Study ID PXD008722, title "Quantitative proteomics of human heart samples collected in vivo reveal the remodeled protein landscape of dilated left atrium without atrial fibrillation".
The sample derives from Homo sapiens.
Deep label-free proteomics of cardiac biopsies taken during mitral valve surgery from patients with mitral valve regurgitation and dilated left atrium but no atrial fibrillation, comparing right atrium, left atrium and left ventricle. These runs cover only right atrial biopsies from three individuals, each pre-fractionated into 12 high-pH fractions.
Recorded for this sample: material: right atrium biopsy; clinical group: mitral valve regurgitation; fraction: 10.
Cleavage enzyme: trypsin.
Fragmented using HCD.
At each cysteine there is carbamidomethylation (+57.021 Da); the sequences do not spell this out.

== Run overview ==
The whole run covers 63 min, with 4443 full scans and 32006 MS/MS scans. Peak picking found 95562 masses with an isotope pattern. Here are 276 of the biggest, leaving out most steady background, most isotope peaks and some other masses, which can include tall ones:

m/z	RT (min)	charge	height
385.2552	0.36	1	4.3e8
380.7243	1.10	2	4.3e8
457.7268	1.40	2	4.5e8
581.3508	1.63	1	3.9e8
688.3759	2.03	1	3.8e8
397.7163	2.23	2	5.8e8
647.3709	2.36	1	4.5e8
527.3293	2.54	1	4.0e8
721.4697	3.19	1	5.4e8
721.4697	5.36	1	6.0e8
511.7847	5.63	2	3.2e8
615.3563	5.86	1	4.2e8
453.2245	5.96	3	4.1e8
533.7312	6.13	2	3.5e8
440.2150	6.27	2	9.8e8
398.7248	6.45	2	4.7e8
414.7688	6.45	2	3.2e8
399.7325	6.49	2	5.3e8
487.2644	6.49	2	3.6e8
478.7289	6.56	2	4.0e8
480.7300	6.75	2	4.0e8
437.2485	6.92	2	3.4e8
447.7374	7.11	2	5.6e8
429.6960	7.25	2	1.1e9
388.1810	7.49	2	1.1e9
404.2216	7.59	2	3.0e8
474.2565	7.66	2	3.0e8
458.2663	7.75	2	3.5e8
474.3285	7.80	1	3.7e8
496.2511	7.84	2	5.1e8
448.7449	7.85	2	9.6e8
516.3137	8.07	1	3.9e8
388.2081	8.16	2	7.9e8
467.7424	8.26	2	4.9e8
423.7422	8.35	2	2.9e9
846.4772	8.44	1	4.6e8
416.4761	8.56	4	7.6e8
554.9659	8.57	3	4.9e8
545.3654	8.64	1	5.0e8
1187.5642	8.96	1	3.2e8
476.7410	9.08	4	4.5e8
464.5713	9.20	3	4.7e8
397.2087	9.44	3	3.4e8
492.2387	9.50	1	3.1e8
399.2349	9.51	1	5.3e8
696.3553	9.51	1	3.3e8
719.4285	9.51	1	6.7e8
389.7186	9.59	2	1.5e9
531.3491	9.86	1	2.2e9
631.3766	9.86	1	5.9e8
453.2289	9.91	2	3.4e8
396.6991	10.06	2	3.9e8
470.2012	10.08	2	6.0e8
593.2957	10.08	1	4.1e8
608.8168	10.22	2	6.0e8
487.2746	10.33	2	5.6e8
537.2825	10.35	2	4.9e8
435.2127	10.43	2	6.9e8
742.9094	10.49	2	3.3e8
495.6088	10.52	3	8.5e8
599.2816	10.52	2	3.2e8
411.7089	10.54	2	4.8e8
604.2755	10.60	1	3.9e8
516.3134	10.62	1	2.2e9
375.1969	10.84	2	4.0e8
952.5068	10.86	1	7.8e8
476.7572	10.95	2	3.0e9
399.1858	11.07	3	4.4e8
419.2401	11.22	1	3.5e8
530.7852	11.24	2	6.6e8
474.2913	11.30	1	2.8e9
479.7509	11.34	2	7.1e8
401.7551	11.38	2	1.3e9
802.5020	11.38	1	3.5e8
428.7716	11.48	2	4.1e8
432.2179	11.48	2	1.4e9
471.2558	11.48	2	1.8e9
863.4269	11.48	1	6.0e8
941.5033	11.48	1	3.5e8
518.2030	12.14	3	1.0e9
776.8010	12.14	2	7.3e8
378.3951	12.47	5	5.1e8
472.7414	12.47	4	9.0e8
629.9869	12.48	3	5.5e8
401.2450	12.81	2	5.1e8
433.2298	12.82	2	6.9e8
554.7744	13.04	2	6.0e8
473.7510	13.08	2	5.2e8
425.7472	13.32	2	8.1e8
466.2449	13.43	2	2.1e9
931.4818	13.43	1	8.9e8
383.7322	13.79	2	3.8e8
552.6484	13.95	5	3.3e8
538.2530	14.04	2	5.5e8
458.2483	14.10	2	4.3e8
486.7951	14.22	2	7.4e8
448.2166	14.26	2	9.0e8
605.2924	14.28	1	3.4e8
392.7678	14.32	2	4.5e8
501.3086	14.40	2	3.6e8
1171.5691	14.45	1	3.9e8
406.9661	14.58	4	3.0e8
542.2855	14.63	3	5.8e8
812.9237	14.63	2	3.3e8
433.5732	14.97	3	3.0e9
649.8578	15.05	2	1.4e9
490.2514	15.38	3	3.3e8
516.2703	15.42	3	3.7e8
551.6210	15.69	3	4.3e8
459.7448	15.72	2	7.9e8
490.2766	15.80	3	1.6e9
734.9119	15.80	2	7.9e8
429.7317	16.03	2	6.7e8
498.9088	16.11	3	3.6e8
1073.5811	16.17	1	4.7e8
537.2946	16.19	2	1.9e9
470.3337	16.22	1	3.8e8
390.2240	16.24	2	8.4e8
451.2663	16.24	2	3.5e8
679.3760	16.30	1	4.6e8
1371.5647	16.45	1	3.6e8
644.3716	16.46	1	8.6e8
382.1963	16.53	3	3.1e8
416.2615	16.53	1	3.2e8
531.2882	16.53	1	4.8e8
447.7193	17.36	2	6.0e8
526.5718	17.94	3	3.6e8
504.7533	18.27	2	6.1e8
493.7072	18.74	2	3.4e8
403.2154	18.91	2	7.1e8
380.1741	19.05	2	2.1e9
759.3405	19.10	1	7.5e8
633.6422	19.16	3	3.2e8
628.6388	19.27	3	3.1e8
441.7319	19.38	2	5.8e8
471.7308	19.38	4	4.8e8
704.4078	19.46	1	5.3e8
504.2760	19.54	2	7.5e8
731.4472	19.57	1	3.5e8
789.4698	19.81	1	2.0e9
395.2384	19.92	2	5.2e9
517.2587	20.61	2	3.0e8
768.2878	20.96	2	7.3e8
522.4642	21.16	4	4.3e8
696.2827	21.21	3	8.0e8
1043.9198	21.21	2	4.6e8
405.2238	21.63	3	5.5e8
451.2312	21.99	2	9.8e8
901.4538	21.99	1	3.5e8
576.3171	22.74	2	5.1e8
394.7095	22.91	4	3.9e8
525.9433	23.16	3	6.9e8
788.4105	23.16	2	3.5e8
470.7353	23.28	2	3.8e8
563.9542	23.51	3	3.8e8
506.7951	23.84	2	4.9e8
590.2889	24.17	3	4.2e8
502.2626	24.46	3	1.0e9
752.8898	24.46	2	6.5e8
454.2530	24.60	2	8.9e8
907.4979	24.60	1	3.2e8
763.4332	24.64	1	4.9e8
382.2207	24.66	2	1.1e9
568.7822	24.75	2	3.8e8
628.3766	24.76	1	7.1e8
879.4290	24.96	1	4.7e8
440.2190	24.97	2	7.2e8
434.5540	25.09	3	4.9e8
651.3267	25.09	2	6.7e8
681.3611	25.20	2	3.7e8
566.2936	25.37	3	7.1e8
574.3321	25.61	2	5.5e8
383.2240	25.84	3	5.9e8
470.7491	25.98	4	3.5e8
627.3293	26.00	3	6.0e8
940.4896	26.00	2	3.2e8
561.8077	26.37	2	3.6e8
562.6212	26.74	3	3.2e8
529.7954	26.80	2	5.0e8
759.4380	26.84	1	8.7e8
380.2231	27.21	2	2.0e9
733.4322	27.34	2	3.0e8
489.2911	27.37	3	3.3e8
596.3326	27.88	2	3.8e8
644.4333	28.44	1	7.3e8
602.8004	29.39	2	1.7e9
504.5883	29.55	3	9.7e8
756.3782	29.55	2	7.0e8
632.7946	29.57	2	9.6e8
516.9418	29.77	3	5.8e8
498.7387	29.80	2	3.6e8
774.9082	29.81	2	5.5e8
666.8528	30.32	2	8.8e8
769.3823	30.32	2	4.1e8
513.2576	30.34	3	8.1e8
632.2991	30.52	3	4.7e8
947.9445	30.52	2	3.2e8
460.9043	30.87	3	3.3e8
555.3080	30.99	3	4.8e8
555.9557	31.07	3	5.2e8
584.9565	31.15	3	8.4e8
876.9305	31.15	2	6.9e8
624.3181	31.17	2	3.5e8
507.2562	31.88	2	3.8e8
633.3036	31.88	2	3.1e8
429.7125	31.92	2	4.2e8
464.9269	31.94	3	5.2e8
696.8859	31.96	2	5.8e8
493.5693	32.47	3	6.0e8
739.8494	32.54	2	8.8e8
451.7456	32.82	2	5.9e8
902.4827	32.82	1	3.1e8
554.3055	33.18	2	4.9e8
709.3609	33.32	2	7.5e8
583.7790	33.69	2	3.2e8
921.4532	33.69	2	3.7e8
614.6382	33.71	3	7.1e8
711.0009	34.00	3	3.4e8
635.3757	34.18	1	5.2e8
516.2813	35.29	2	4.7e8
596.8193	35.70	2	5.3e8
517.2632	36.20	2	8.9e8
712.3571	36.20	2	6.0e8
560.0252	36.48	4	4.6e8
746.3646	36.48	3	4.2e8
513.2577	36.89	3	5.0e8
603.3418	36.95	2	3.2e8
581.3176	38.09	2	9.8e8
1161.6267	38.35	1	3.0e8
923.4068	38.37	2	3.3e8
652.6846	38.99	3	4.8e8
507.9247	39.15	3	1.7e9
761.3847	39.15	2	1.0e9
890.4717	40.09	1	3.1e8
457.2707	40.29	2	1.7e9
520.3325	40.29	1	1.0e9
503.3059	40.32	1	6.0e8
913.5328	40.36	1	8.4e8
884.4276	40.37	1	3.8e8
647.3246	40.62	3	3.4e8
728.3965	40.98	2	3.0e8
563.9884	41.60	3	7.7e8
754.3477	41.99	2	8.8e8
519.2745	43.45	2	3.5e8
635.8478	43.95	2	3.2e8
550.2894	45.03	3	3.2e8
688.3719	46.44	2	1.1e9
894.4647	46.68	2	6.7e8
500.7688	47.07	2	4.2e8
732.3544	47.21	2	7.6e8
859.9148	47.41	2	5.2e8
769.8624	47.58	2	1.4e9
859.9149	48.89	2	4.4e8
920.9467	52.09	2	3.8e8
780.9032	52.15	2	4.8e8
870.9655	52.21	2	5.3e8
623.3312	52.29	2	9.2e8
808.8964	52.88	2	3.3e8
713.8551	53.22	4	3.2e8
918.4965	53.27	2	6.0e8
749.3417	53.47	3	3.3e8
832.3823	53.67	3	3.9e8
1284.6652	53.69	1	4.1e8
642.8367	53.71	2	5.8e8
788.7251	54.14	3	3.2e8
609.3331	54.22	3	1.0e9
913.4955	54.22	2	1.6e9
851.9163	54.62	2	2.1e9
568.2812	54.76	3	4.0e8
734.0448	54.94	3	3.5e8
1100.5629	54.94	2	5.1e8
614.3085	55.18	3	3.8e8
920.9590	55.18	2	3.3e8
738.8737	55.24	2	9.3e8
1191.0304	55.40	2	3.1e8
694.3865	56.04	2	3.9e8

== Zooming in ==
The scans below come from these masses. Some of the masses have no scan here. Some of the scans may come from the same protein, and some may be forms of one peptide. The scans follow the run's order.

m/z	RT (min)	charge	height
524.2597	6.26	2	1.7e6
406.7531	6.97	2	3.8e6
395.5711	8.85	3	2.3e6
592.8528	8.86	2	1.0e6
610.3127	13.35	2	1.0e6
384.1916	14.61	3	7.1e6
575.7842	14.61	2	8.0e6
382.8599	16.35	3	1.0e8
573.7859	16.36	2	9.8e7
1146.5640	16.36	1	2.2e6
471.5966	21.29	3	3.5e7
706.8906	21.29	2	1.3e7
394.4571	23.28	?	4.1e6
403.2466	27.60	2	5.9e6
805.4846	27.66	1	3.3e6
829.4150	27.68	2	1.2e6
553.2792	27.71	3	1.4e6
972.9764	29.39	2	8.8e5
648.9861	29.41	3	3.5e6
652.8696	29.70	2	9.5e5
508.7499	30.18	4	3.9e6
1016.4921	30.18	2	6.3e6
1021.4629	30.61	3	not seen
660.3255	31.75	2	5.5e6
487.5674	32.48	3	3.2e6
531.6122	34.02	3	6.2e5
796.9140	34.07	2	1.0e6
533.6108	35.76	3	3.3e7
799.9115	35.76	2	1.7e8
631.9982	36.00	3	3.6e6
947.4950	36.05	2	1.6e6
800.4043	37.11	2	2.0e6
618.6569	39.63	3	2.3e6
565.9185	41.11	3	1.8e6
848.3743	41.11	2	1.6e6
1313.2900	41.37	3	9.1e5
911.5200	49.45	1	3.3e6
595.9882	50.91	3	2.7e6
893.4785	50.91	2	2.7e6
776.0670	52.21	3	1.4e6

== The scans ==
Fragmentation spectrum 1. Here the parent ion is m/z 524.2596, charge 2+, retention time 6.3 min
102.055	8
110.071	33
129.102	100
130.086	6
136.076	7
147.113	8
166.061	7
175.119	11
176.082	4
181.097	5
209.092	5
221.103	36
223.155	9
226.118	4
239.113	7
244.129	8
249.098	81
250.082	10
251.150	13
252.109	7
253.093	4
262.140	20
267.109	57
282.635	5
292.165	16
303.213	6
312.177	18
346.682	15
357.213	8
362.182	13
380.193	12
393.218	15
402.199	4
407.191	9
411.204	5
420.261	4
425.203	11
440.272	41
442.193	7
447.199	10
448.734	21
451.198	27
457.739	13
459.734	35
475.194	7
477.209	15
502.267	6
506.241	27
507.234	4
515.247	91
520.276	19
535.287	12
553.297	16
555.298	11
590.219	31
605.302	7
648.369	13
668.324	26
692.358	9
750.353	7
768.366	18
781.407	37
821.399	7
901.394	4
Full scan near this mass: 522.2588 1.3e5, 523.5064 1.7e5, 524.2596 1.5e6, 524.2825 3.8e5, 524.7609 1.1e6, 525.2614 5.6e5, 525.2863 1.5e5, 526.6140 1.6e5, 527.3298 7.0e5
Top candidate: EHIDKYKN(deam) (confidence 99%)
Assigned peaks: 262.140 -> y2; 425.203 -> y3; 553.297 -> y4; 668.324 -> y5; 781.407 -> y6; 459.734 -> y7 2+; 267.109 -> b2; 380.193 -> b3; 457.739 -> b7 2+; 244.129 -> y2-H2O; 407.191 -> y3-H2O; 535.287 -> y4-H2O; 249.098 -> b2-H2O; 362.182 -> b3-H2O; 477.209 -> b4-H2O; 605.302 -> b5-H2O; 768.366 -> b6-H2O; 448.734 -> b7-H2O 2+; 102.055 -> a1; 239.113 -> a2; 515.247 -> parent-H2O 2+; 223.155 -> internal HI-CO; 251.150 -> internal HI; 292.165 -> internal KY; 357.213 -> internal IDK; 420.261 -> internal KYK; 520.276 -> internal IDKY; 110.071 -> immonium H; 136.076 -> immonium Y

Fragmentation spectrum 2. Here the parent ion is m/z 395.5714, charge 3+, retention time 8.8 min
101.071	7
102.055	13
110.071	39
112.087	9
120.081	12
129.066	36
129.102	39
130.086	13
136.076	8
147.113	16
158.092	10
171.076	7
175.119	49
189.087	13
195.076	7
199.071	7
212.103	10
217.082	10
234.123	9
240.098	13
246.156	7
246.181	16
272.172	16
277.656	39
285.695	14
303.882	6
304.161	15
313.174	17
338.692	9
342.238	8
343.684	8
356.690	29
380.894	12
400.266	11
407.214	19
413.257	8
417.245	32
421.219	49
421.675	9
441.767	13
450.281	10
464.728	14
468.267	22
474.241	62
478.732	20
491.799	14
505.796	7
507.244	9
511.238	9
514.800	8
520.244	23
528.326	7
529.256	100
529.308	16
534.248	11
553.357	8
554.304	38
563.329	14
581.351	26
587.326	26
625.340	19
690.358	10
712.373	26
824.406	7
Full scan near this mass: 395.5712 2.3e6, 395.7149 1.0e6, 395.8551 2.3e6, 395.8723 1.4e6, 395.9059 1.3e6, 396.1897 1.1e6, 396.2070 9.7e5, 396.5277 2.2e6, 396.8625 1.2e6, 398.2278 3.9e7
Top candidate: RRTALLGGGQR (confidence 99%)
Assigned peaks: 175.119 -> y1; 474.241 -> y5; 587.326 -> y6; 514.800 -> y10 2+; 413.257 -> b8 2+; 441.767 -> b9 2+; 505.796 -> b10 2+; 158.092 -> y1-NH3; 468.267 -> b4-NH3; 581.351 -> b5-NH3; 101.071 -> immonium Q; 112.087 -> immonium R-NH3

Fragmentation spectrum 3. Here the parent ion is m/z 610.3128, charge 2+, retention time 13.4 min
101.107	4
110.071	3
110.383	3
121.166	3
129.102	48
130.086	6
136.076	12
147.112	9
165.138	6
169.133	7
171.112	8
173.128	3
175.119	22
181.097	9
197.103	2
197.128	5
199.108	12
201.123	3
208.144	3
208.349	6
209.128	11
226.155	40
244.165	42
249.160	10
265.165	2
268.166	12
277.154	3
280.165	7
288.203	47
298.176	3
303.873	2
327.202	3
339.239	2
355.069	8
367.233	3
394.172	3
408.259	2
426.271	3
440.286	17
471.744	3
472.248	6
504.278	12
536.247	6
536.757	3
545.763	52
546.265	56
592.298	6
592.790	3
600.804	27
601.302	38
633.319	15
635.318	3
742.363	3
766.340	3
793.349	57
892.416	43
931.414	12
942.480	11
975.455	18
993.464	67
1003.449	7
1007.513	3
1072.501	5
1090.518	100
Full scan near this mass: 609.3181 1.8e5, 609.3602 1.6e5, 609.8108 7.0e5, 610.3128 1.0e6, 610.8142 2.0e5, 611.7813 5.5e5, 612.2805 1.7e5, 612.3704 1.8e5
Top candidate: KPTVCESEIR with an M+1 precursor (confidence 99%)
Assigned peaks: 175.119 -> y1; 288.203 -> y2; 504.278 -> y4; 633.319 -> y5; 793.349 -> y6; 892.416 -> y7; 993.464 -> y8; 1090.518 -> y9; 545.763 -> y9 2+; 226.155 -> b2; 327.202 -> b3; 426.271 -> b4; 931.414 -> b8; 975.455 -> y8-H2O; 1072.501 -> y9-H2O; 536.757 -> y9-H2O 2+; 208.144 -> b2-H2O; 209.128 -> b2-NH3; 408.259 -> b4-H2O; 101.107 -> a1; 600.804 -> parent-H2O 2+; 601.302 -> parent-NH3 2+; 171.112 -> internal PT-CO; 173.128 -> internal TV-CO; 181.097 -> internal PT-H2O; 199.108 -> internal PT; 201.123 -> internal TV; 280.165 -> internal PTV-H2O; 298.176 -> internal PTV; 546.265 -> y9 2+ iso1

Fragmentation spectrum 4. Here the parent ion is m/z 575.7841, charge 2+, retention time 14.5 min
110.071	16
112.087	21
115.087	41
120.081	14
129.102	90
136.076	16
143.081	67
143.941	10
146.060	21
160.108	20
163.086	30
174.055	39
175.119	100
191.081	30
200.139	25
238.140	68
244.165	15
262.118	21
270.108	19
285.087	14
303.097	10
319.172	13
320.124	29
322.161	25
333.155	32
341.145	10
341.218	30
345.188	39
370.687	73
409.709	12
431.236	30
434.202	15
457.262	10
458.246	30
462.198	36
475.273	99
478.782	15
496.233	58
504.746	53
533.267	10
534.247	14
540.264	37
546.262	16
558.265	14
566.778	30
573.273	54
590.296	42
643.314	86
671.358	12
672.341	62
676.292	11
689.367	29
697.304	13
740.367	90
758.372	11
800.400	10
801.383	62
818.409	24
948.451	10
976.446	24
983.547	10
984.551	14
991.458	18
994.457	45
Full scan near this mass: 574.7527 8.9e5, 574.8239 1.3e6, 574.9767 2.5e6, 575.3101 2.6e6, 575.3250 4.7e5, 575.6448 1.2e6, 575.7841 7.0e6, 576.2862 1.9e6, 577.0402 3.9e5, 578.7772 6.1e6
Top candidate: AAW(kyn)EVDSGRR (confidence 90%)
Assigned peaks: 175.119 -> y1; 475.273 -> y4; 590.296 -> y5; 689.367 -> y6; 345.188 -> y6 2+; 818.409 -> y7; 409.709 -> y7 2+; 504.746 -> y8 2+; 540.264 -> y9 2+; 143.081 -> b2; 333.155 -> b3; 462.198 -> b4; 676.292 -> b6; 976.446 -> b9; 457.262 -> y4-H2O; 458.246 -> y4-NH3; 573.273 -> y5-NH3; 671.358 -> y6-H2O; 672.341 -> y6-NH3; 800.400 -> y7-H2O; 801.383 -> y7-NH3; 991.458 -> y8-NH3; 496.233 -> y8-NH3 2+; 115.087 -> a2; 434.202 -> a4; 948.451 -> a9; 566.778 -> parent-H2O 2+; 262.118 -> internal AW(kyn); 320.124 -> internal W(kyn)E; 112.087 -> immonium R-NH3

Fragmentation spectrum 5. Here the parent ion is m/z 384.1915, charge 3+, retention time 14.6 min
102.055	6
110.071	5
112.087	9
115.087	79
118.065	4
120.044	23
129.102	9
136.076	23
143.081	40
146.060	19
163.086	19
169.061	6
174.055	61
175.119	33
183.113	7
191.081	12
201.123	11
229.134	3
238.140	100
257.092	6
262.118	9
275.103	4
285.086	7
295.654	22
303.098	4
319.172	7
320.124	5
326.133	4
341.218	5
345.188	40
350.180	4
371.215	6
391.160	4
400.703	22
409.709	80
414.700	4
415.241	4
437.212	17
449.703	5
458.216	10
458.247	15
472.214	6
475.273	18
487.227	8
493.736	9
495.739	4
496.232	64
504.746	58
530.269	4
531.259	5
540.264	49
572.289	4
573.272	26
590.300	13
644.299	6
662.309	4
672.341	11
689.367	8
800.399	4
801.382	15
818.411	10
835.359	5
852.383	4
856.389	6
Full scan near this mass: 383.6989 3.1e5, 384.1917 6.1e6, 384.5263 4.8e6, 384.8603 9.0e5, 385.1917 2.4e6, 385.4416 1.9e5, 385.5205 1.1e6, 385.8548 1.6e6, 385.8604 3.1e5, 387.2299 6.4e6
The same neutral mass as scan 4, in a different charge state and at about the same time. Recurring here: scan 4's y4, y5, y6, y6 2+, y7, y7 2+, y8 2+ and y9 2+.
Top candidate: AAW(kyn)EVDSGRR (confidence 90%)
Assigned peaks: 175.119 -> y1; 475.273 -> y4; 238.140 -> y4 2+; 590.300 -> y5; 295.654 -> y5 2+; 689.367 -> y6; 345.188 -> y6 2+; 818.411 -> y7; 409.709 -> y7 2+; 504.746 -> y8 2+; 540.264 -> y9 2+; 143.081 -> b2; 371.215 -> y3-NH3; 458.247 -> y4-NH3; 229.134 -> y4-H2O 2+; 572.289 -> y5-H2O; 573.272 -> y5-NH3; 672.341 -> y6-NH3; 800.399 -> y7-H2O; 801.382 -> y7-NH3; 400.703 -> y7-H2O 2+; 495.739 -> y8-H2O 2+; 496.232 -> y8-NH3 2+; 531.259 -> y9-H2O 2+; 115.087 -> a2; 262.118 -> internal AW(kyn); 320.124 -> internal W(kyn)E; 391.160 -> internal AW(kyn)E; 102.055 -> immonium E; 112.087 -> immonium R-NH3

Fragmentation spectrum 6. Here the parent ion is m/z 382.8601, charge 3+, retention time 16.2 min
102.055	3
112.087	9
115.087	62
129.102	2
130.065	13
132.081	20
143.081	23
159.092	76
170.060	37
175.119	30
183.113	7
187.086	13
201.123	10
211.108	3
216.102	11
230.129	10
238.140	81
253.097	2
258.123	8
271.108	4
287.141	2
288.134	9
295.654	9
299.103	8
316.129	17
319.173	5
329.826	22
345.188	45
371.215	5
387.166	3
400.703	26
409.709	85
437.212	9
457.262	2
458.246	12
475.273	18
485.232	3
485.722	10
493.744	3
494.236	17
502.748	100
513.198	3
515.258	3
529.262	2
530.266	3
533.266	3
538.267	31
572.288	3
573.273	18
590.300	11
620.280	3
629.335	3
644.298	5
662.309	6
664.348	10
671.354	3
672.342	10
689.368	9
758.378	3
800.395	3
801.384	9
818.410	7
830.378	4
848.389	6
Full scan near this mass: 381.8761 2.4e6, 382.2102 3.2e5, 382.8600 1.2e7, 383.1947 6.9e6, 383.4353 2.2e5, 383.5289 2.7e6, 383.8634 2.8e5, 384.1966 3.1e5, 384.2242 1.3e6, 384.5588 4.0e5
Relative to scan 5, this peptide measures about 3.99 Da lighter. Shared peaks include scan 5's y4, y4 2+, y5, y5 2+, y6, y6 2+, y7 and y7 2+. Moved by the same mass, divided by the ion's charge: that scan's y8 2+ to 502.748, y9 2+ to 538.267.
Top candidate: AAWEVDSGRR (confidence 99%)
Assigned peaks: 175.119 -> y1; 475.273 -> y4; 238.140 -> y4 2+; 590.300 -> y5; 295.654 -> y5 2+; 689.368 -> y6; 345.188 -> y6 2+; 818.410 -> y7; 409.709 -> y7 2+; 502.748 -> y8 2+; 538.267 -> y9 2+; 143.081 -> b2; 371.215 -> y3-NH3; 457.262 -> y4-H2O; 458.246 -> y4-NH3; 572.288 -> y5-H2O; 573.273 -> y5-NH3; 287.141 -> y5-NH3 2+; 671.354 -> y6-H2O; 672.342 -> y6-NH3; 800.395 -> y7-H2O; 801.384 -> y7-NH3; 400.703 -> y7-H2O 2+; 493.744 -> y8-H2O 2+; 494.236 -> y8-NH3 2+; 529.262 -> y9-H2O 2+; 115.087 -> a2; 230.129 -> internal AW-CO; 258.123 -> internal AW; 288.134 -> internal WE-CO; 316.129 -> internal WE; 387.166 -> internal AWE; 102.055 -> immonium E; 112.087 -> immonium R-NH3; 159.092 -> immonium W

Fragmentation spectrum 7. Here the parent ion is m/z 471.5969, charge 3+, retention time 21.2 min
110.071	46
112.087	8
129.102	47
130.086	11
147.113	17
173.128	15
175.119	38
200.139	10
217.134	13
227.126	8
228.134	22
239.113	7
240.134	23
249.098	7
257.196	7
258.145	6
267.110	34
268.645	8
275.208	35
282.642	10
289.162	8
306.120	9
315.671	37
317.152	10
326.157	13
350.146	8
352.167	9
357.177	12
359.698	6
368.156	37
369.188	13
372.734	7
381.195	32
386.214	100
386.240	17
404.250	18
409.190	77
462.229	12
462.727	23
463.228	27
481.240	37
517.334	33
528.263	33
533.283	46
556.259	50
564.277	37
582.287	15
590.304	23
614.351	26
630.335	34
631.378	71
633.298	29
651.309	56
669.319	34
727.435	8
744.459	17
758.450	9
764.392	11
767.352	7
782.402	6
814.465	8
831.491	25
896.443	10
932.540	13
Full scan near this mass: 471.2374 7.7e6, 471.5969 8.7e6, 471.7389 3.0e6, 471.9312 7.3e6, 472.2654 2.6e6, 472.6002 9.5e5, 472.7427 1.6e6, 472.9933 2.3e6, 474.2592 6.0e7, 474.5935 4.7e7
Top candidate: HETLTSLNLEKK (confidence 99%)
Assigned peaks: 147.113 -> y1; 275.208 -> y2; 404.250 -> y3; 517.334 -> y4; 631.378 -> y5; 744.459 -> y6; 372.734 -> y6 2+; 831.491 -> y7; 932.540 -> y8; 267.110 -> b2; 368.156 -> b3; 481.240 -> b4; 582.287 -> b5; 669.319 -> b6; 782.402 -> b7; 896.443 -> b8; 129.102 -> y1-H2O; 130.086 -> y1-NH3; 257.196 -> y2-H2O; 386.240 -> y3-H2O; 614.351 -> y5-NH3; 727.435 -> y6-NH3; 814.465 -> y7-NH3; 249.098 -> b2-H2O; 350.146 -> b3-H2O; 463.228 -> b4-H2O; 564.277 -> b5-H2O; 282.642 -> b5-H2O 2+; 651.309 -> b6-H2O; 326.157 -> b6-H2O 2+; 764.392 -> b7-H2O; 239.113 -> a2; 200.139 -> internal LN-CO; 228.134 -> internal LN; 240.134 -> internal EK-H2O; 258.145 -> internal EK; 357.177 -> internal NLE; 110.071 -> immonium H

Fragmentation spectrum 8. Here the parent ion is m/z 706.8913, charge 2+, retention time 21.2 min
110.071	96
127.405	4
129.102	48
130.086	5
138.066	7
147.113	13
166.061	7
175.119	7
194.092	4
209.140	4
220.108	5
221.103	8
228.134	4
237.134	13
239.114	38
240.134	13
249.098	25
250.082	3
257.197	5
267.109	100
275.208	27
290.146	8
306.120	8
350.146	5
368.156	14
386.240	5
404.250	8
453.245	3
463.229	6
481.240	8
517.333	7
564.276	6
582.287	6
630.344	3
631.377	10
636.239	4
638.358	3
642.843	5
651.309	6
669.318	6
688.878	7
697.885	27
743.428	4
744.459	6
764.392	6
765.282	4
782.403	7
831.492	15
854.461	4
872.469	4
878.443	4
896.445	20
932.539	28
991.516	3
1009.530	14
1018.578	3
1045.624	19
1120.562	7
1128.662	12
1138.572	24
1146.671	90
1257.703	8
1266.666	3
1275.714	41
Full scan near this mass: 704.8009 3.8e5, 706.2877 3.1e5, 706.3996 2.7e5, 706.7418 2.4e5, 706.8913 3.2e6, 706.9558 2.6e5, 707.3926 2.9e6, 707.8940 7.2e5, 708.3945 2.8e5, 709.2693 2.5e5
Same neutral mass as scan 7, in a different charge state and at about the same time. Shared peaks include that scan's y1, y2, y3, y4, y5, y6, y7 and y8.
Top candidate: HETLTSLNLEKK (confidence 99%)
Assigned peaks: 147.113 -> y1; 275.208 -> y2; 404.250 -> y3; 517.333 -> y4; 631.377 -> y5; 744.459 -> y6; 831.492 -> y7; 932.539 -> y8; 1045.624 -> y9; 1146.671 -> y10; 1275.714 -> y11; 638.358 -> y11 2+; 267.109 -> b2; 368.156 -> b3; 481.240 -> b4; 582.287 -> b5; 669.318 -> b6; 782.403 -> b7; 896.445 -> b8; 1009.530 -> b9; 1138.572 -> b10; 1266.666 -> b11; 129.102 -> y1-H2O; 130.086 -> y1-NH3; 257.197 -> y2-H2O; 386.240 -> y3-H2O; 1128.662 -> y10-H2O; 1257.703 -> y11-H2O; 249.098 -> b2-H2O; 350.146 -> b3-H2O; 463.229 -> b4-H2O; 564.276 -> b5-H2O; 651.309 -> b6-H2O; 764.392 -> b7-H2O; 878.443 -> b8-H2O; 991.516 -> b9-H2O; 1120.562 -> b10-H2O; 239.114 -> a2; 453.245 -> a4; 697.885 -> parent-H2O 2+; 228.134 -> internal LN; 110.071 -> immonium H

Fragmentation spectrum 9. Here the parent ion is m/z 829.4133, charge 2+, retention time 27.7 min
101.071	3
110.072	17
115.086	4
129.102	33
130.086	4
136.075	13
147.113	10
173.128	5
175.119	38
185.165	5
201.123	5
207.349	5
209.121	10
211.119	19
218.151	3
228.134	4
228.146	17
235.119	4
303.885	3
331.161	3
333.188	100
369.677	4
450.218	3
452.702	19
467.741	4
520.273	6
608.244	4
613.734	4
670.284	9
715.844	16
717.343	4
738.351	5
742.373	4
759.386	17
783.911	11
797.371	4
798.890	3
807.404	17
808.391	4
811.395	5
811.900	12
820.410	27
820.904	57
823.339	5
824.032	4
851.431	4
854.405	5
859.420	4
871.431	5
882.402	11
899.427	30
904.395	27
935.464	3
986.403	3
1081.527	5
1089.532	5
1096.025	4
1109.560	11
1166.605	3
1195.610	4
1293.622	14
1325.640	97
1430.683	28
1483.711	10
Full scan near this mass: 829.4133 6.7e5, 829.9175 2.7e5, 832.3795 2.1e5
Top candidate: ARHGFCGIPITDTGR (confidence 99%)
Assigned peaks: 175.119 -> y1; 333.188 -> y3; 1089.532 -> y10; 1293.622 -> y12; 1430.683 -> y13; 715.844 -> y13 2+; 228.146 -> b2; 899.427 -> b8; 450.218 -> b8 2+; 1109.560 -> b10; 1325.640 -> b12; 1483.711 -> b14; 211.119 -> b2-NH3; 882.402 -> b8-NH3; 871.431 -> a8; 820.410 -> parent-H2O 2+; 820.904 -> parent-NH3 2+; 110.072 -> immonium H

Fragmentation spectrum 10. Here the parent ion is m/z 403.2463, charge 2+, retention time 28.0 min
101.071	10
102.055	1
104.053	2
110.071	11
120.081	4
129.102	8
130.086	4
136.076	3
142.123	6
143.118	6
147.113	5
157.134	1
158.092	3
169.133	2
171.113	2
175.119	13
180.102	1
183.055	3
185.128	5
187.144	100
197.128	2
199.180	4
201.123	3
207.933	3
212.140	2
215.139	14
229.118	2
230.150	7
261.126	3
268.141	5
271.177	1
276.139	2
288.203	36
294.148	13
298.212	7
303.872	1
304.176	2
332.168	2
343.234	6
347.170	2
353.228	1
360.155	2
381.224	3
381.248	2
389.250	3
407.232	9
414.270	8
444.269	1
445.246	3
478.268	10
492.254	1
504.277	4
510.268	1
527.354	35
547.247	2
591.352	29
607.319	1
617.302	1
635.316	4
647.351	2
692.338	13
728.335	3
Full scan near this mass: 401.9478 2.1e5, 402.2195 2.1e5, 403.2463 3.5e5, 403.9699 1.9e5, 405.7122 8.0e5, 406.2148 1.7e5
Top candidate: TILALM(ox)K (confidence 99%)
Assigned peaks: 147.113 -> y1; 294.148 -> y2; 407.232 -> y3; 478.268 -> y4; 591.352 -> y5; 215.139 -> b2; 129.102 -> y1-H2O; 130.086 -> y1-NH3; 230.150 -> y2-CH4SO; 276.139 -> y2-H2O; 343.234 -> y3-CH4SO; 414.270 -> y4-CH4SO; 527.354 -> y5-CH4SO; 197.128 -> b2-H2O; 381.248 -> b4-H2O; 187.144 -> a2; 157.134 -> internal LA-CO; 185.128 -> internal LA; 261.126 -> internal LM(ox); 298.212 -> internal ILA; 445.246 -> internal LALM(ox); 104.053 -> immonium M

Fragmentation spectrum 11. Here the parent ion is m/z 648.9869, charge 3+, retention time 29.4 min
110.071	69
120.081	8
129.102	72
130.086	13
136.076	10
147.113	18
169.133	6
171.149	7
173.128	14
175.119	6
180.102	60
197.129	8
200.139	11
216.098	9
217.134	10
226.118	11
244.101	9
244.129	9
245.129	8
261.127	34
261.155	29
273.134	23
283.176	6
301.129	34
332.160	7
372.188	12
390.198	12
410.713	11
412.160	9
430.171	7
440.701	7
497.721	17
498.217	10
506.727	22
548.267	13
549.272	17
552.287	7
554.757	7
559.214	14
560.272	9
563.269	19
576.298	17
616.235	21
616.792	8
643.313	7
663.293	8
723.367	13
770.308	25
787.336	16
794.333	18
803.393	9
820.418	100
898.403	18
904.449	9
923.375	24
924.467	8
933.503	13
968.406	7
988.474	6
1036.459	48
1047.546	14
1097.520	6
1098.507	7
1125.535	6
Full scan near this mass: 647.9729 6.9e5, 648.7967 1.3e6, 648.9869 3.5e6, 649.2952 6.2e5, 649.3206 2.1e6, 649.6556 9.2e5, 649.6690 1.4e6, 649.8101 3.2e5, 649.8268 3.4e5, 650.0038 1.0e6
Top candidate: HYEEGPGKNLPFSVENK (confidence 99%)
Assigned peaks: 147.113 -> y1; 261.155 -> y2; 390.198 -> y3; 576.298 -> y5; 723.367 -> y6; 820.418 -> y7; 410.713 -> y7 2+; 933.503 -> y8; 1047.546 -> y9; 904.449 -> y16 2+; 301.129 -> b2; 430.171 -> b3; 559.214 -> b4; 616.235 -> b5; 770.308 -> b7; 898.403 -> b8; 506.727 -> b9 2+; 1125.535 -> b10; 563.269 -> b10 2+; 129.102 -> y1-H2O; 130.086 -> y1-NH3; 244.129 -> y2-NH3; 372.188 -> y3-H2O; 803.393 -> y7-NH3; 412.160 -> b3-H2O; 440.701 -> b8-H2O 2+; 497.721 -> b9-H2O 2+; 498.217 -> b9-NH3 2+; 554.757 -> b10-NH3 2+; 273.134 -> a2; 643.313 -> parent-NH3 3+; 217.134 -> internal PF-CO; 245.129 -> internal PF; 283.176 -> internal PGK; 332.160 -> internal PFS; 560.272 -> internal PFSVE; 110.071 -> immonium H; 120.081 -> immonium F; 136.076 -> immonium Y

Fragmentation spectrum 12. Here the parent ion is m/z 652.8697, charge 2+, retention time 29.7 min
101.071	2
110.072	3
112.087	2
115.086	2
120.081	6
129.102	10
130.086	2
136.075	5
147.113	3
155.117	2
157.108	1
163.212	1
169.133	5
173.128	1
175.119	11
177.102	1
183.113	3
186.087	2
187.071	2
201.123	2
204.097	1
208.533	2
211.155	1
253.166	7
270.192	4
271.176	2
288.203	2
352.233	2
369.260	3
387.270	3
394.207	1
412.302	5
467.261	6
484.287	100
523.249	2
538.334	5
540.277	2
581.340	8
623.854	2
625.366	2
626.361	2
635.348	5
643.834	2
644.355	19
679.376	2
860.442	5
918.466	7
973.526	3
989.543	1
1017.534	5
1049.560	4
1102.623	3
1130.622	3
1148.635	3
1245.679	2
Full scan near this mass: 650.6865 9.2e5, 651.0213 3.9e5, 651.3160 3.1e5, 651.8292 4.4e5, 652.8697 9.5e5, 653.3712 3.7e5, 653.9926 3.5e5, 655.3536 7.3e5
Top candidate: RVLQEYEVLR (confidence 99%)
Assigned peaks: 175.119 -> y1; 288.203 -> y2; 387.270 -> y3; 679.376 -> y5; 1049.560 -> y8; 1148.635 -> y9; 369.260 -> b3; 626.361 -> b5; 918.466 -> b7; 1017.534 -> b8; 1130.622 -> b9; 157.108 -> y1-H2O; 270.192 -> y2-H2O; 271.176 -> y2-NH3; 352.233 -> b3-NH3; 989.543 -> a8; 1102.623 -> a9; 644.355 -> parent-NH3 2+; 101.071 -> immonium Q; 112.087 -> immonium R-NH3; 136.075 -> immonium Y

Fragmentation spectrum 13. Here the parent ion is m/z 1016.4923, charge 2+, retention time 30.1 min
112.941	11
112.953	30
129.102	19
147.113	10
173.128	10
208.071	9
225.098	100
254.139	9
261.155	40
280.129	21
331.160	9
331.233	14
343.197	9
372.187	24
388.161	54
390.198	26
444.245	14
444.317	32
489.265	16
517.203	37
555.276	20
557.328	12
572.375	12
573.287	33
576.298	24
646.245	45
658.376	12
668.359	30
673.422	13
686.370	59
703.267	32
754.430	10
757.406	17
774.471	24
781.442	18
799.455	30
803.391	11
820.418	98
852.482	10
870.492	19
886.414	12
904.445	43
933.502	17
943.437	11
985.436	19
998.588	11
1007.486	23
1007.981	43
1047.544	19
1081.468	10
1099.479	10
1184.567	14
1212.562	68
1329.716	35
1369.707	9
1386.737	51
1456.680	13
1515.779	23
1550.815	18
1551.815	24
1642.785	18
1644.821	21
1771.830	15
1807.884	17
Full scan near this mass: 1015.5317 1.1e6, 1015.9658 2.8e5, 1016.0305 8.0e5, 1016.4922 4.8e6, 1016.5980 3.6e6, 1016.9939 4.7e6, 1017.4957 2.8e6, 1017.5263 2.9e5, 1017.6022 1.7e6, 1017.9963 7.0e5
Compared with scan 11, this peptide measures about 87.03 Da heavier. The peaks in common include scan 11's y1, y2, y3, y5, y7, y8, y9 and y16 2+. Moved by the same mass: that scan's b2 to 388.161 (b3 here), b3 to 517.203 (b4 here), b4 to 646.245 (b5 here), b5 to 703.267 (b6 here), b8 to 985.436 (b9 here).
Top candidate: SHYEEGPGKNLPFSVENK (confidence 99%)
Assigned peaks: 147.113 -> y1; 261.155 -> y2; 390.198 -> y3; 489.265 -> y4; 576.298 -> y5; 820.418 -> y7; 933.502 -> y8; 1047.544 -> y9; 1329.716 -> y12; 1386.737 -> y13; 1515.779 -> y14; 1644.821 -> y15; 1807.884 -> y16; 904.445 -> y16 2+; 225.098 -> b2; 388.161 -> b3; 517.203 -> b4; 646.245 -> b5; 703.267 -> b6; 985.436 -> b9; 1099.479 -> b10; 1212.562 -> b11; 1456.680 -> b13; 1642.785 -> b15; 1771.830 -> b16; 886.414 -> b16 2+; 943.437 -> b17 2+; 129.102 -> y1-H2O; 372.187 -> y3-H2O; 803.391 -> y7-NH3; 1369.707 -> y13-NH3; 1081.468 -> b10-H2O; 1184.567 -> a11; 1007.486 -> parent-H2O 2+; 1007.981 -> parent-NH3 2+

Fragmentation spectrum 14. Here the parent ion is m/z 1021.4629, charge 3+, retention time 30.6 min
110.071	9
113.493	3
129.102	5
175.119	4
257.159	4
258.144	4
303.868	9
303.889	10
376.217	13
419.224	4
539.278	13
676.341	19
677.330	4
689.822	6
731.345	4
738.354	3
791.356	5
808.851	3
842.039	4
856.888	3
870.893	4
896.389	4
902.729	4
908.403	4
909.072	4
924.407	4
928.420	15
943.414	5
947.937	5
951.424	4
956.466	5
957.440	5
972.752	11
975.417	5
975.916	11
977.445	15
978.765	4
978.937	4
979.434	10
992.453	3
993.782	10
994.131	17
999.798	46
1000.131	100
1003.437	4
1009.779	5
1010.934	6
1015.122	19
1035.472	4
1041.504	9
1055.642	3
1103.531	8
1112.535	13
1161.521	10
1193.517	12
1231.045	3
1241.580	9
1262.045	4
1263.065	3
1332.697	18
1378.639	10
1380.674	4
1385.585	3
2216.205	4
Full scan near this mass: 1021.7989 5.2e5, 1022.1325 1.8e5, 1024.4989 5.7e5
Top candidate: SRWQEGNVFSCSVM(ox)HEALHN(deam)HYTQK (confidence 80%)
Assigned peaks: 376.217 -> y3; 539.278 -> y4; 676.341 -> y5; 791.356 -> y6; 928.420 -> y7; 1041.504 -> y8; 1112.535 -> y9; 1241.580 -> y10; 1378.639 -> y11; 689.822 -> y11 2+; 957.440 -> b8; 129.102 -> y1-H2O; 257.159 -> y2-H2O; 258.144 -> y2-NH3; 1385.585 -> b23-H2O 2+; 110.071 -> immonium H

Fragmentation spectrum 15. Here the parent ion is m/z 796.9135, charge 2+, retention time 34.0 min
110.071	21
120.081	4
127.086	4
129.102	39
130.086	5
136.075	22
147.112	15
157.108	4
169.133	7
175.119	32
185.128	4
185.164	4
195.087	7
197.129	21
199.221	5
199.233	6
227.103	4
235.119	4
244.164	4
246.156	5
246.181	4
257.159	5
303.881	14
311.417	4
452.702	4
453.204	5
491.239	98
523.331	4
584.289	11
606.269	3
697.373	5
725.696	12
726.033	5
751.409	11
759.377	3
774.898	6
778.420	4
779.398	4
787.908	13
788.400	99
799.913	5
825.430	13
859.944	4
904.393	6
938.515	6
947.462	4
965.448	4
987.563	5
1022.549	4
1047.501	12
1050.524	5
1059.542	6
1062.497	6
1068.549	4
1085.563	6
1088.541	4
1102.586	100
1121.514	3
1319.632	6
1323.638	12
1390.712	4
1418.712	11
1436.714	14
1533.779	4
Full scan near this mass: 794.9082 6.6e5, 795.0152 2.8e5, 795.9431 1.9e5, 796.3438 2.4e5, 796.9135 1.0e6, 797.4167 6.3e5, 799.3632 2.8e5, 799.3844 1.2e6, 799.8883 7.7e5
Top candidate: RIGPVTYSIDGCVR (confidence 99%)
Assigned peaks: 175.119 -> y1; 491.239 -> y4; 606.269 -> y5; 1323.638 -> y12; 1436.714 -> y13; 523.331 -> b5; 987.563 -> b9; 1102.586 -> b10; 1319.632 -> b12; 1418.712 -> b13; 157.108 -> y1-H2O; 257.159 -> y2-NH3; 1085.563 -> b10-NH3; 1390.712 -> a13; 787.908 -> parent-H2O 2+; 788.400 -> parent-NH3 2+; 169.133 -> internal PV-CO; 197.129 -> internal PV; 136.075 -> immonium Y

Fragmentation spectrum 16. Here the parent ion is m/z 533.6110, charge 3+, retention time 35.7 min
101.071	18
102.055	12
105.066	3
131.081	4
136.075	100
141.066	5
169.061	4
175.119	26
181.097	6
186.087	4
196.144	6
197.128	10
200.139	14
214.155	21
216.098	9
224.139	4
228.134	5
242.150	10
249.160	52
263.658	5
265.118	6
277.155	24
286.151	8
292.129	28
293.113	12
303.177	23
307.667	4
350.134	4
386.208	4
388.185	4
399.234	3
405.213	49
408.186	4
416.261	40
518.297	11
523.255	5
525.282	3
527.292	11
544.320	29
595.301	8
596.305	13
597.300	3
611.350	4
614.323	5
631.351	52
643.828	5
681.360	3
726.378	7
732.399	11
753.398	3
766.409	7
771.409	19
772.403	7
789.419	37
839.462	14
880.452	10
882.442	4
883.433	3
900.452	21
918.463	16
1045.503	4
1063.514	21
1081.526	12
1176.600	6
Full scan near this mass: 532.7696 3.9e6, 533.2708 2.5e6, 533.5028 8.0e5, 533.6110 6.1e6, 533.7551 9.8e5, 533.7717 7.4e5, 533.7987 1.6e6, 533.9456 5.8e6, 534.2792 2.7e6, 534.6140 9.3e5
Top candidate: IYQIYEGTSQIQR (confidence 99%)
Assigned peaks: 175.119 -> y1; 303.177 -> y2; 416.261 -> y3; 544.320 -> y4; 631.351 -> y5; 732.399 -> y6; 789.419 -> y7; 918.463 -> y8; 1081.526 -> y9; 277.155 -> b2; 405.213 -> b3; 518.297 -> b4; 681.360 -> b5; 286.151 -> y2-NH3; 399.234 -> y3-NH3; 527.292 -> y4-NH3; 614.323 -> y5-NH3; 307.667 -> y5-NH3 2+; 771.409 -> y7-H2O; 386.208 -> y7-H2O 2+; 900.452 -> y8-H2O; 1063.514 -> y9-H2O; 1176.600 -> y10-H2O; 388.185 -> b3-NH3; 249.160 -> a2; 214.155 -> internal QI-CO; 216.098 -> internal SQ; 242.150 -> internal QI; 265.118 -> internal YE-CO; 292.129 -> internal YQ; 293.113 -> internal YE; 350.134 -> internal YEG; 101.071 -> immonium Q; 102.055 -> immonium E; 136.075 -> immonium Y

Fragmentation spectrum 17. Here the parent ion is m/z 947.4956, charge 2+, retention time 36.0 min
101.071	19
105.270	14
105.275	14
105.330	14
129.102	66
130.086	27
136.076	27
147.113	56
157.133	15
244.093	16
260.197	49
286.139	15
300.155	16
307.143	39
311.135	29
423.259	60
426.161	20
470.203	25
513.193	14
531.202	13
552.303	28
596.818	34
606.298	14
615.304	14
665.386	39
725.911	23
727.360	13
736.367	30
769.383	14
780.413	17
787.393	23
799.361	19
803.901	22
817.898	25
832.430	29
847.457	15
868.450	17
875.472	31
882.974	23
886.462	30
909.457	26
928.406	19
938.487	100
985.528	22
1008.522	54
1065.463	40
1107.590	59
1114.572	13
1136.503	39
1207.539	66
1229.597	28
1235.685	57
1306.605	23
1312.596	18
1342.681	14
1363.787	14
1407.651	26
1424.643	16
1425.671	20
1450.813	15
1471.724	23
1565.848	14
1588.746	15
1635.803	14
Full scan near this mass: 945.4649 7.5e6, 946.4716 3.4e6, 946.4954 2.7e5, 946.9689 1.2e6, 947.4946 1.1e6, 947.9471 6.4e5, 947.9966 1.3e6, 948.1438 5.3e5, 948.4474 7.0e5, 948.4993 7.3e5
Top candidate: EAQDSKKVVEDIEYLK (confidence 99%)
Assigned peaks: 147.113 -> y1; 260.197 -> y2; 423.259 -> y3; 552.303 -> y4; 665.386 -> y5; 780.413 -> y6; 909.457 -> y7; 1008.522 -> y8; 1107.590 -> y9; 1235.685 -> y10; 1363.787 -> y11; 1450.813 -> y12; 725.911 -> y12 2+; 1565.848 -> y13; 847.457 -> y14 2+; 882.974 -> y15 2+; 531.202 -> b5; 787.393 -> b7; 886.462 -> b8; 985.528 -> b9; 1114.572 -> b10; 1229.597 -> b11; 615.304 -> b11 2+; 1342.681 -> b12; 1471.724 -> b13; 736.367 -> b13 2+; 817.898 -> b14 2+; 129.102 -> y1-H2O; 130.086 -> y1-NH3; 311.135 -> b3-H2O; 426.161 -> b4-H2O; 513.193 -> b5-H2O; 769.383 -> b7-H2O; 868.450 -> b8-H2O; 606.298 -> b11-H2O 2+; 727.360 -> b13-H2O 2+; 938.487 -> parent-H2O 2+; 244.093 -> internal QD; 101.071 -> immonium Q; 136.076 -> immonium Y
Looks chimeric with: ALDSTTVAAHESEIYCK [z=2] - 300.155 -> b3; 307.143 -> y2; 470.203 -> y3; 799.361 -> y6; 928.406 -> y7; 1065.463 -> y8; 1136.503 -> y9; 1207.539 -> y10; 1306.605 -> y11; 1312.596 -> b13; 1407.651 -> y12; 1588.746 -> b15

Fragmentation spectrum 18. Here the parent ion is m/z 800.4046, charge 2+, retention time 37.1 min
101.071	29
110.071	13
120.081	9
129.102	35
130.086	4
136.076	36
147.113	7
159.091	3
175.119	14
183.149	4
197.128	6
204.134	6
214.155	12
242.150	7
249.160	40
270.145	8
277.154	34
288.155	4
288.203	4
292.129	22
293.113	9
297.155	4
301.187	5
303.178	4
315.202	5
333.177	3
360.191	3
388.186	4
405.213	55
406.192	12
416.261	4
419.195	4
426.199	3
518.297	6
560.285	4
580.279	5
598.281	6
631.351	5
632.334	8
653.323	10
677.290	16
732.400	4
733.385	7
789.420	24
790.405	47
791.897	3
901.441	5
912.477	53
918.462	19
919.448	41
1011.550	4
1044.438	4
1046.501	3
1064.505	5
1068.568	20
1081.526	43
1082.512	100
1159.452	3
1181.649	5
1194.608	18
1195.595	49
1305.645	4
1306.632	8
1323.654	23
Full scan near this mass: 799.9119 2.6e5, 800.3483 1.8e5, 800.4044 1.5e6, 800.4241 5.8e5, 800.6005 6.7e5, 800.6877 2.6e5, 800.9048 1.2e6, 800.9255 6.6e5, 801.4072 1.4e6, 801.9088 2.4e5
Relative to scan 16, the neutral mass is about 0.98 Da heavier. Recurring here: scan 16's b2, b3, b4, y1, y2 and y3. Moved by the same mass: scan 16's y5 to 632.334, y6 to 733.385, y7 to 790.405, y8 to 919.448, y9 to 1082.512.
Top candidate: IYQIYEGTSQ(deam)IQR (confidence 90%)
Assigned peaks: 175.119 -> y1; 303.178 -> y2; 416.261 -> y3; 632.334 -> y5; 733.385 -> y6; 790.405 -> y7; 919.448 -> y8; 1082.512 -> y9; 1195.595 -> y10; 1323.654 -> y11; 277.154 -> b2; 405.213 -> b3; 518.297 -> b4; 901.441 -> y8-H2O; 1064.505 -> y9-H2O; 1305.645 -> y11-H2O; 1306.632 -> y11-NH3; 653.323 -> y11-H2O 2+; 388.186 -> b3-NH3; 249.160 -> a2; 791.897 -> parent-NH3 2+; 214.155 -> internal QI-CO; 242.150 -> internal QI; 292.129 -> internal YQ; 293.113 -> internal YE; 101.071 -> immonium Q; 136.076 -> immonium Y

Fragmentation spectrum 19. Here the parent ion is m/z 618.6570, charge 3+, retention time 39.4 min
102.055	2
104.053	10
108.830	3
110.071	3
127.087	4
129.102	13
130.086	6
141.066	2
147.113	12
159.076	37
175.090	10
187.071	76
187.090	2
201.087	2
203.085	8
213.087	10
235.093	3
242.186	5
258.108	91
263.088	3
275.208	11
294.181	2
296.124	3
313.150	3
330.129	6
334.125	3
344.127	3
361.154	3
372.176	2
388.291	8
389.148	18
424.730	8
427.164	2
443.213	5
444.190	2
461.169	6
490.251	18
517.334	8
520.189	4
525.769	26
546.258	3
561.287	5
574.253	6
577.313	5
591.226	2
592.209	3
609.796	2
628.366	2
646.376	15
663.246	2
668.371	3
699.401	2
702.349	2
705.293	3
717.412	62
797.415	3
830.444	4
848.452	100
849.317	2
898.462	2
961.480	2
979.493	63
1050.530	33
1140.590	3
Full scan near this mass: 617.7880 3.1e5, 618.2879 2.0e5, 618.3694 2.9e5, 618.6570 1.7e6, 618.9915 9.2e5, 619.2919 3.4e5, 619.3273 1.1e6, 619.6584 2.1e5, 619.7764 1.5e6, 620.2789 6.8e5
Top candidate: LRPTAEETLEHPWFK (confidence 90%)
Assigned peaks: 147.113 -> y1; 294.181 -> y2; 577.313 -> y4; 668.371 -> b6; 797.415 -> b7; 898.462 -> b8; 1140.590 -> b10; 129.102 -> y1-H2O; 130.086 -> y1-NH3; 127.087 -> b2-NH3 2+; 102.055 -> immonium E; 110.071 -> immonium H

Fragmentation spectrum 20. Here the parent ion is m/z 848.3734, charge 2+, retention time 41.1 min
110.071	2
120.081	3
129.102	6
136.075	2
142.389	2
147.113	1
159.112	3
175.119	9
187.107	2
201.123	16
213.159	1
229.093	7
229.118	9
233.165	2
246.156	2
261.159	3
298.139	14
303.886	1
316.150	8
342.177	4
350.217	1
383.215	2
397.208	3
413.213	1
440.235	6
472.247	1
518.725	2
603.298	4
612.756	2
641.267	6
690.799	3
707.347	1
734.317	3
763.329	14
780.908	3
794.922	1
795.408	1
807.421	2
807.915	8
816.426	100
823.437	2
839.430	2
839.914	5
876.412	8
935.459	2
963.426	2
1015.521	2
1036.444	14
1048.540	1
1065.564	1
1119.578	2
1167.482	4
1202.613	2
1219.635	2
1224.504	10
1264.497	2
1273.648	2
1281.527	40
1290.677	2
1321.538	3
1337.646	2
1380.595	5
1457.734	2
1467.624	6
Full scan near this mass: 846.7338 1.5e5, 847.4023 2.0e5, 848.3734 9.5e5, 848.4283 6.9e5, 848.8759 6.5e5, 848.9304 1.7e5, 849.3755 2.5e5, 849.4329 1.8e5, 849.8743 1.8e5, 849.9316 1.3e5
Top candidate: DISVGGMCICYGHAR (confidence 99%)
Assigned peaks: 175.119 -> y1; 246.156 -> y2; 383.215 -> y3; 440.235 -> y4; 603.298 -> y5; 763.329 -> y6; 876.412 -> y7; 1036.444 -> y8; 518.725 -> y8 2+; 1167.482 -> y9; 1224.504 -> y10; 612.756 -> y10 2+; 1281.527 -> y11; 641.267 -> y11 2+; 1380.595 -> y12; 690.799 -> y12 2+; 1467.624 -> y13; 734.317 -> y13 2+; 229.118 -> b2; 316.150 -> b3; 1264.497 -> y11-NH3; 298.139 -> b3-H2O; 397.208 -> b4-H2O; 201.123 -> a2; 159.112 -> internal SV-CO; 187.107 -> internal SV; 110.071 -> immonium H; 136.075 -> immonium Y

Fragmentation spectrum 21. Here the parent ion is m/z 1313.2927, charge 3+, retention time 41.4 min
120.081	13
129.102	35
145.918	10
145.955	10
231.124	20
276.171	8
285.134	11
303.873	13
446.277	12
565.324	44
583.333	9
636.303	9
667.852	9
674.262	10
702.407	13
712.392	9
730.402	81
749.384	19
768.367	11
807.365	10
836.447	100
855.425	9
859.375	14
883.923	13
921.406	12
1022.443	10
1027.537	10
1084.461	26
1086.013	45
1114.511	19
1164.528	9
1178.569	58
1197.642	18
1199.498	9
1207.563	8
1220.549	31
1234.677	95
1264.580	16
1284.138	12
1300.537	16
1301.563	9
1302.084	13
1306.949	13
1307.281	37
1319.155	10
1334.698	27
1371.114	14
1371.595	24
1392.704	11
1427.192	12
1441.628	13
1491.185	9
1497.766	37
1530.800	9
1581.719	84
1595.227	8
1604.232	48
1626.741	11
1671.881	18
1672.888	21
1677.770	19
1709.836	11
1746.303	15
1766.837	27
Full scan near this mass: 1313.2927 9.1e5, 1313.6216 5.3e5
Top candidate: LGFKHFPEAGIHYPDSTTGDGKPLATDYNGNCSLEK with an M+1 precursor (confidence 99%)
Assigned peaks: 636.303 -> y5; 807.365 -> y7; 921.406 -> y8; 1084.461 -> y9; 1199.498 -> y10; 1300.537 -> y11; 1371.595 -> y12; 1581.719 -> y14; 1766.837 -> y16; 883.923 -> y16 2+; 1220.549 -> y23 2+; 1302.084 -> y24 2+; 1491.185 -> y28 2+; 1604.232 -> y30 2+; 1677.770 -> y31 2+; 1746.303 -> y32 2+; 446.277 -> b4; 583.333 -> b5; 730.402 -> b6; 1027.537 -> b9; 1197.642 -> b11; 1334.698 -> b12; 667.852 -> b12 2+; 1497.766 -> b13; 749.384 -> b13 2+; 1709.836 -> b15; 855.425 -> b15 2+; 1086.013 -> b20 2+; 1114.511 -> b21 2+; 1178.569 -> b22 2+; 1319.155 -> b25 2+; 1427.192 -> b27 2+; 129.102 -> y1-H2O; 1595.227 -> y30-H2O 2+; 565.324 -> b5-H2O; 712.392 -> b6-H2O; 702.407 -> a6; 1306.949 -> parent-H2O 3+; 1307.281 -> parent-NH3 3+; 276.171 -> internal FK; 285.134 -> internal HF; 120.081 -> immonium F

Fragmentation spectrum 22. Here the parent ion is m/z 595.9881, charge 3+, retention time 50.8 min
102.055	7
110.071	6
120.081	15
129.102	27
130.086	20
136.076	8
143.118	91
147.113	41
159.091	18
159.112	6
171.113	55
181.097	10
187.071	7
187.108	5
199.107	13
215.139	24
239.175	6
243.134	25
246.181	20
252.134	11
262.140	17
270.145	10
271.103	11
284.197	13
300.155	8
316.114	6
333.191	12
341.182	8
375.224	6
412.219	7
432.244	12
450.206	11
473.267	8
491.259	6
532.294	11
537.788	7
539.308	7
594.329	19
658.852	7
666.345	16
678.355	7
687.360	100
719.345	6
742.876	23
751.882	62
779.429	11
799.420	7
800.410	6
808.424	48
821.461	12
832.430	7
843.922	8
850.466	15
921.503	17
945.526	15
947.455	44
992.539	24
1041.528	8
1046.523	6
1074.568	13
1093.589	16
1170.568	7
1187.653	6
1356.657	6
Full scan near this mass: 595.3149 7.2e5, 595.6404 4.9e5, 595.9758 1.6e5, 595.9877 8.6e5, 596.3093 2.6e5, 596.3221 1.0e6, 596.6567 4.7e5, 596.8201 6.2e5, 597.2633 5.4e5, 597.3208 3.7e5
Top candidate: GILEGELEGIRGAGTWK (confidence 99%)
Assigned peaks: 147.113 -> y1; 333.191 -> y2; 491.259 -> y4; 945.526 -> y9; 473.267 -> y9 2+; 1074.568 -> y10; 537.788 -> y10 2+; 1187.653 -> y11; 594.329 -> y11 2+; 658.852 -> y12 2+; 687.360 -> y13 2+; 751.882 -> y14 2+; 808.424 -> y15 2+; 171.113 -> b2; 284.197 -> b3; 129.102 -> y1-H2O; 130.086 -> y1-NH3; 678.355 -> y13-H2O 2+; 742.876 -> y14-H2O 2+; 799.420 -> y15-H2O 2+; 143.118 -> a2; 187.071 -> internal EG; 215.139 -> internal LE-CO; 243.134 -> internal LE; 300.155 -> internal LEG; 316.114 -> internal EGE; 102.055 -> immonium E; 159.091 -> immonium W

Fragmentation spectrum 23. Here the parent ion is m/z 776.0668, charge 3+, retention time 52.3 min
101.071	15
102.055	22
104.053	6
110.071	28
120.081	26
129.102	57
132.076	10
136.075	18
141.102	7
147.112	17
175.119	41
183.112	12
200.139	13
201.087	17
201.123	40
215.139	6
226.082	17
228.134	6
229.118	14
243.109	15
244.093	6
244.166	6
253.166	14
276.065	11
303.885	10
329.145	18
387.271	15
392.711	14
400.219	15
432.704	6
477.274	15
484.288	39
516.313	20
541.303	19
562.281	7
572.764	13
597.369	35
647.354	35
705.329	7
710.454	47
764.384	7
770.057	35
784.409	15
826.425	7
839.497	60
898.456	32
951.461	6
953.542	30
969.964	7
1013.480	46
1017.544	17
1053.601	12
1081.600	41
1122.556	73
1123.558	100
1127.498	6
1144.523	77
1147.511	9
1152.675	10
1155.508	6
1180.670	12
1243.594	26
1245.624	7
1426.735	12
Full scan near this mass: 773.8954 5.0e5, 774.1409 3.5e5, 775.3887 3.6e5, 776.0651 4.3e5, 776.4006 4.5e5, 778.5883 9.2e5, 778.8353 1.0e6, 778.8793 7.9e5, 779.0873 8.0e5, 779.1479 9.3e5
Top candidate: IRVDILENQVMDNHMELVR with an M+2 precursor (confidence 99%)
Assigned peaks: 175.119 -> y1; 387.271 -> y3; 516.313 -> y4; 647.354 -> y5; 784.409 -> y6; 392.711 -> y6 2+; 898.456 -> y7; 1013.480 -> y8; 1144.523 -> y9; 572.764 -> y9 2+; 1243.594 -> y10; 484.288 -> b4; 597.369 -> b5; 710.454 -> b6; 839.497 -> b7; 953.542 -> b8; 477.274 -> b8 2+; 1081.600 -> b9; 541.303 -> b9 2+; 1180.670 -> b10; 1426.735 -> b12; 1127.498 -> y9-NH3; 969.964 -> y16-NH3 2+; 253.166 -> b2-NH3; 1053.601 -> a9; 1152.675 -> a10; 200.139 -> internal QV-CO; 201.123 -> internal DI-CO; 226.082 -> internal EN-H2O; 228.134 -> internal QV; 229.118 -> internal DI; 243.109 -> internal NQ; 244.093 -> internal EN; 101.071 -> immonium Q; 102.055 -> immonium E; 104.053 -> immonium M; 110.071 -> immonium H

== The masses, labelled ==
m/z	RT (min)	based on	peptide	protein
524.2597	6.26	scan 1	EHIDKYKN(deam)	ACADM
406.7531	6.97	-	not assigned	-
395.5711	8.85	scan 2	RRTALLGGGQR	PCCB
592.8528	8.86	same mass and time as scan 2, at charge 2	RRTALLGGGQR	PCCB
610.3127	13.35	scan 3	KPTVCESEIR with an M+1 precursor	SPEG
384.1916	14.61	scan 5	AAW(kyn)EVDSGRR	ACADM
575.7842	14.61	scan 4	AAW(kyn)EVDSGRR	ACADM
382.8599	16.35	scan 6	AAWEVDSGRR	ACADM
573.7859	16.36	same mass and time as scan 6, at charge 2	AAWEVDSGRR	ACADM
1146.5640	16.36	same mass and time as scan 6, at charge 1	AAWEVDSGRR	ACADM
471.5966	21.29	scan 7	HETLTSLNLEKK	FAM162A
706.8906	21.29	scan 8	HETLTSLNLEKK	FAM162A
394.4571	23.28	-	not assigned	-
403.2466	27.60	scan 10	TILALM(ox)K	ANXA11
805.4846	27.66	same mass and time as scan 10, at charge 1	TILALM(ox)K	ANXA11
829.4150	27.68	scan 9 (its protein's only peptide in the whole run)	ARHGFCGIPITDTGR	IMPDH2 (rests on one peptide)
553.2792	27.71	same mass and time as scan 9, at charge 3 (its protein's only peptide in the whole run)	ARHGFCGIPITDTGR	IMPDH2 (rests on one peptide)
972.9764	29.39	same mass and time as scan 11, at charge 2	HYEEGPGKNLPFSVENK	COX7C
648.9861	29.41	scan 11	HYEEGPGKNLPFSVENK	COX7C
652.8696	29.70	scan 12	RVLQEYEVLR	SPEG
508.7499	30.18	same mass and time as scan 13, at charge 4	SHYEEGPGKNLPFSVENK	COX7C
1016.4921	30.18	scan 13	SHYEEGPGKNLPFSVENK	COX7C
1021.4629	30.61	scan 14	SRWQEGNVFSCSVM(ox)HEALHN(deam)HYTQK (uncertain)	IGHG4, if the peptide is right
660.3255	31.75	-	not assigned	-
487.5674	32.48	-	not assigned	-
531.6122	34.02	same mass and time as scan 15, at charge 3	RIGPVTYSIDGCVR	LAMA2
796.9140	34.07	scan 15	RIGPVTYSIDGCVR	LAMA2
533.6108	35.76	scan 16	IYQIYEGTSQIQR	ACADM
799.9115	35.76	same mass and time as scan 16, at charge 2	IYQIYEGTSQIQR	ACADM
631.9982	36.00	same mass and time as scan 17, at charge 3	EAQDSKKVVEDIEYLK	NDUFA10
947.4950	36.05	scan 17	EAQDSKKVVEDIEYLK	NDUFA10
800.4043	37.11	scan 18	IYQIYEGTSQ(deam)IQR	ACADM
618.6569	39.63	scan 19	LRPTAEETLEHPWFK	SPEG
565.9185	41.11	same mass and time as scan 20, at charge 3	DISVGGMCICYGHAR	LAMA2
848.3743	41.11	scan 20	DISVGGMCICYGHAR	LAMA2
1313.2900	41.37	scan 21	LGFKHFPEAGIHYPDSTTGDGKPLATDYNGNCSLEK with an M+1 precursor	NDUFA10
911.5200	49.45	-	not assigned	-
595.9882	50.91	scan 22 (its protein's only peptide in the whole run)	GILEGELEGIRGAGTWK	GCAT (rests on one peptide)
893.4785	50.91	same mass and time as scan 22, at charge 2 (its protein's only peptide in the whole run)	GILEGELEGIRGAGTWK	GCAT (rests on one peptide)
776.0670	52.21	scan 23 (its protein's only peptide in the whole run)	IRVDILENQVMDNHMELVR with an M+2 precursor	GSTM5 (rests on one peptide)

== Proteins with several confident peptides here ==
- Scans 1, 4, 5, 6, 16 and 18: 3 peptides of Medium-chain specific acyl-CoA dehydrogenase, mitochondrial (ACADM, P11310). These scans cover residues 340-349, 396-408 and 414-421 of its 421 residues.
- Scans 3, 12 and 19: 3 peptides of Striated muscle preferentially expressed protein kinase (SPEG, Q15772). These scans cover residues 1688-1697, 1841-1855 and 3006-3015 of its 3267 residues.
- Scans 11 and 13: 2 peptides of Cytochrome c oxidase subunit 7C, mitochondrial (COX7C, P15954). These scans cover residues 17-34 of its 63 residues.
- Scans 15 and 20: 2 peptides of Laminin subunit alpha-2 (LAMA2, P24043). These scans cover residues 280-294 and 2898-2911 of its 3122 residues.
- Scans 17 and 21: 2 peptides of NADH dehydrogenase [ubiquinone] 1 alpha subcomplex subunit 10, mitochondrial (NDUFA10, O95299). These scans cover residues 81-116 and 262-277 of its 355 residues.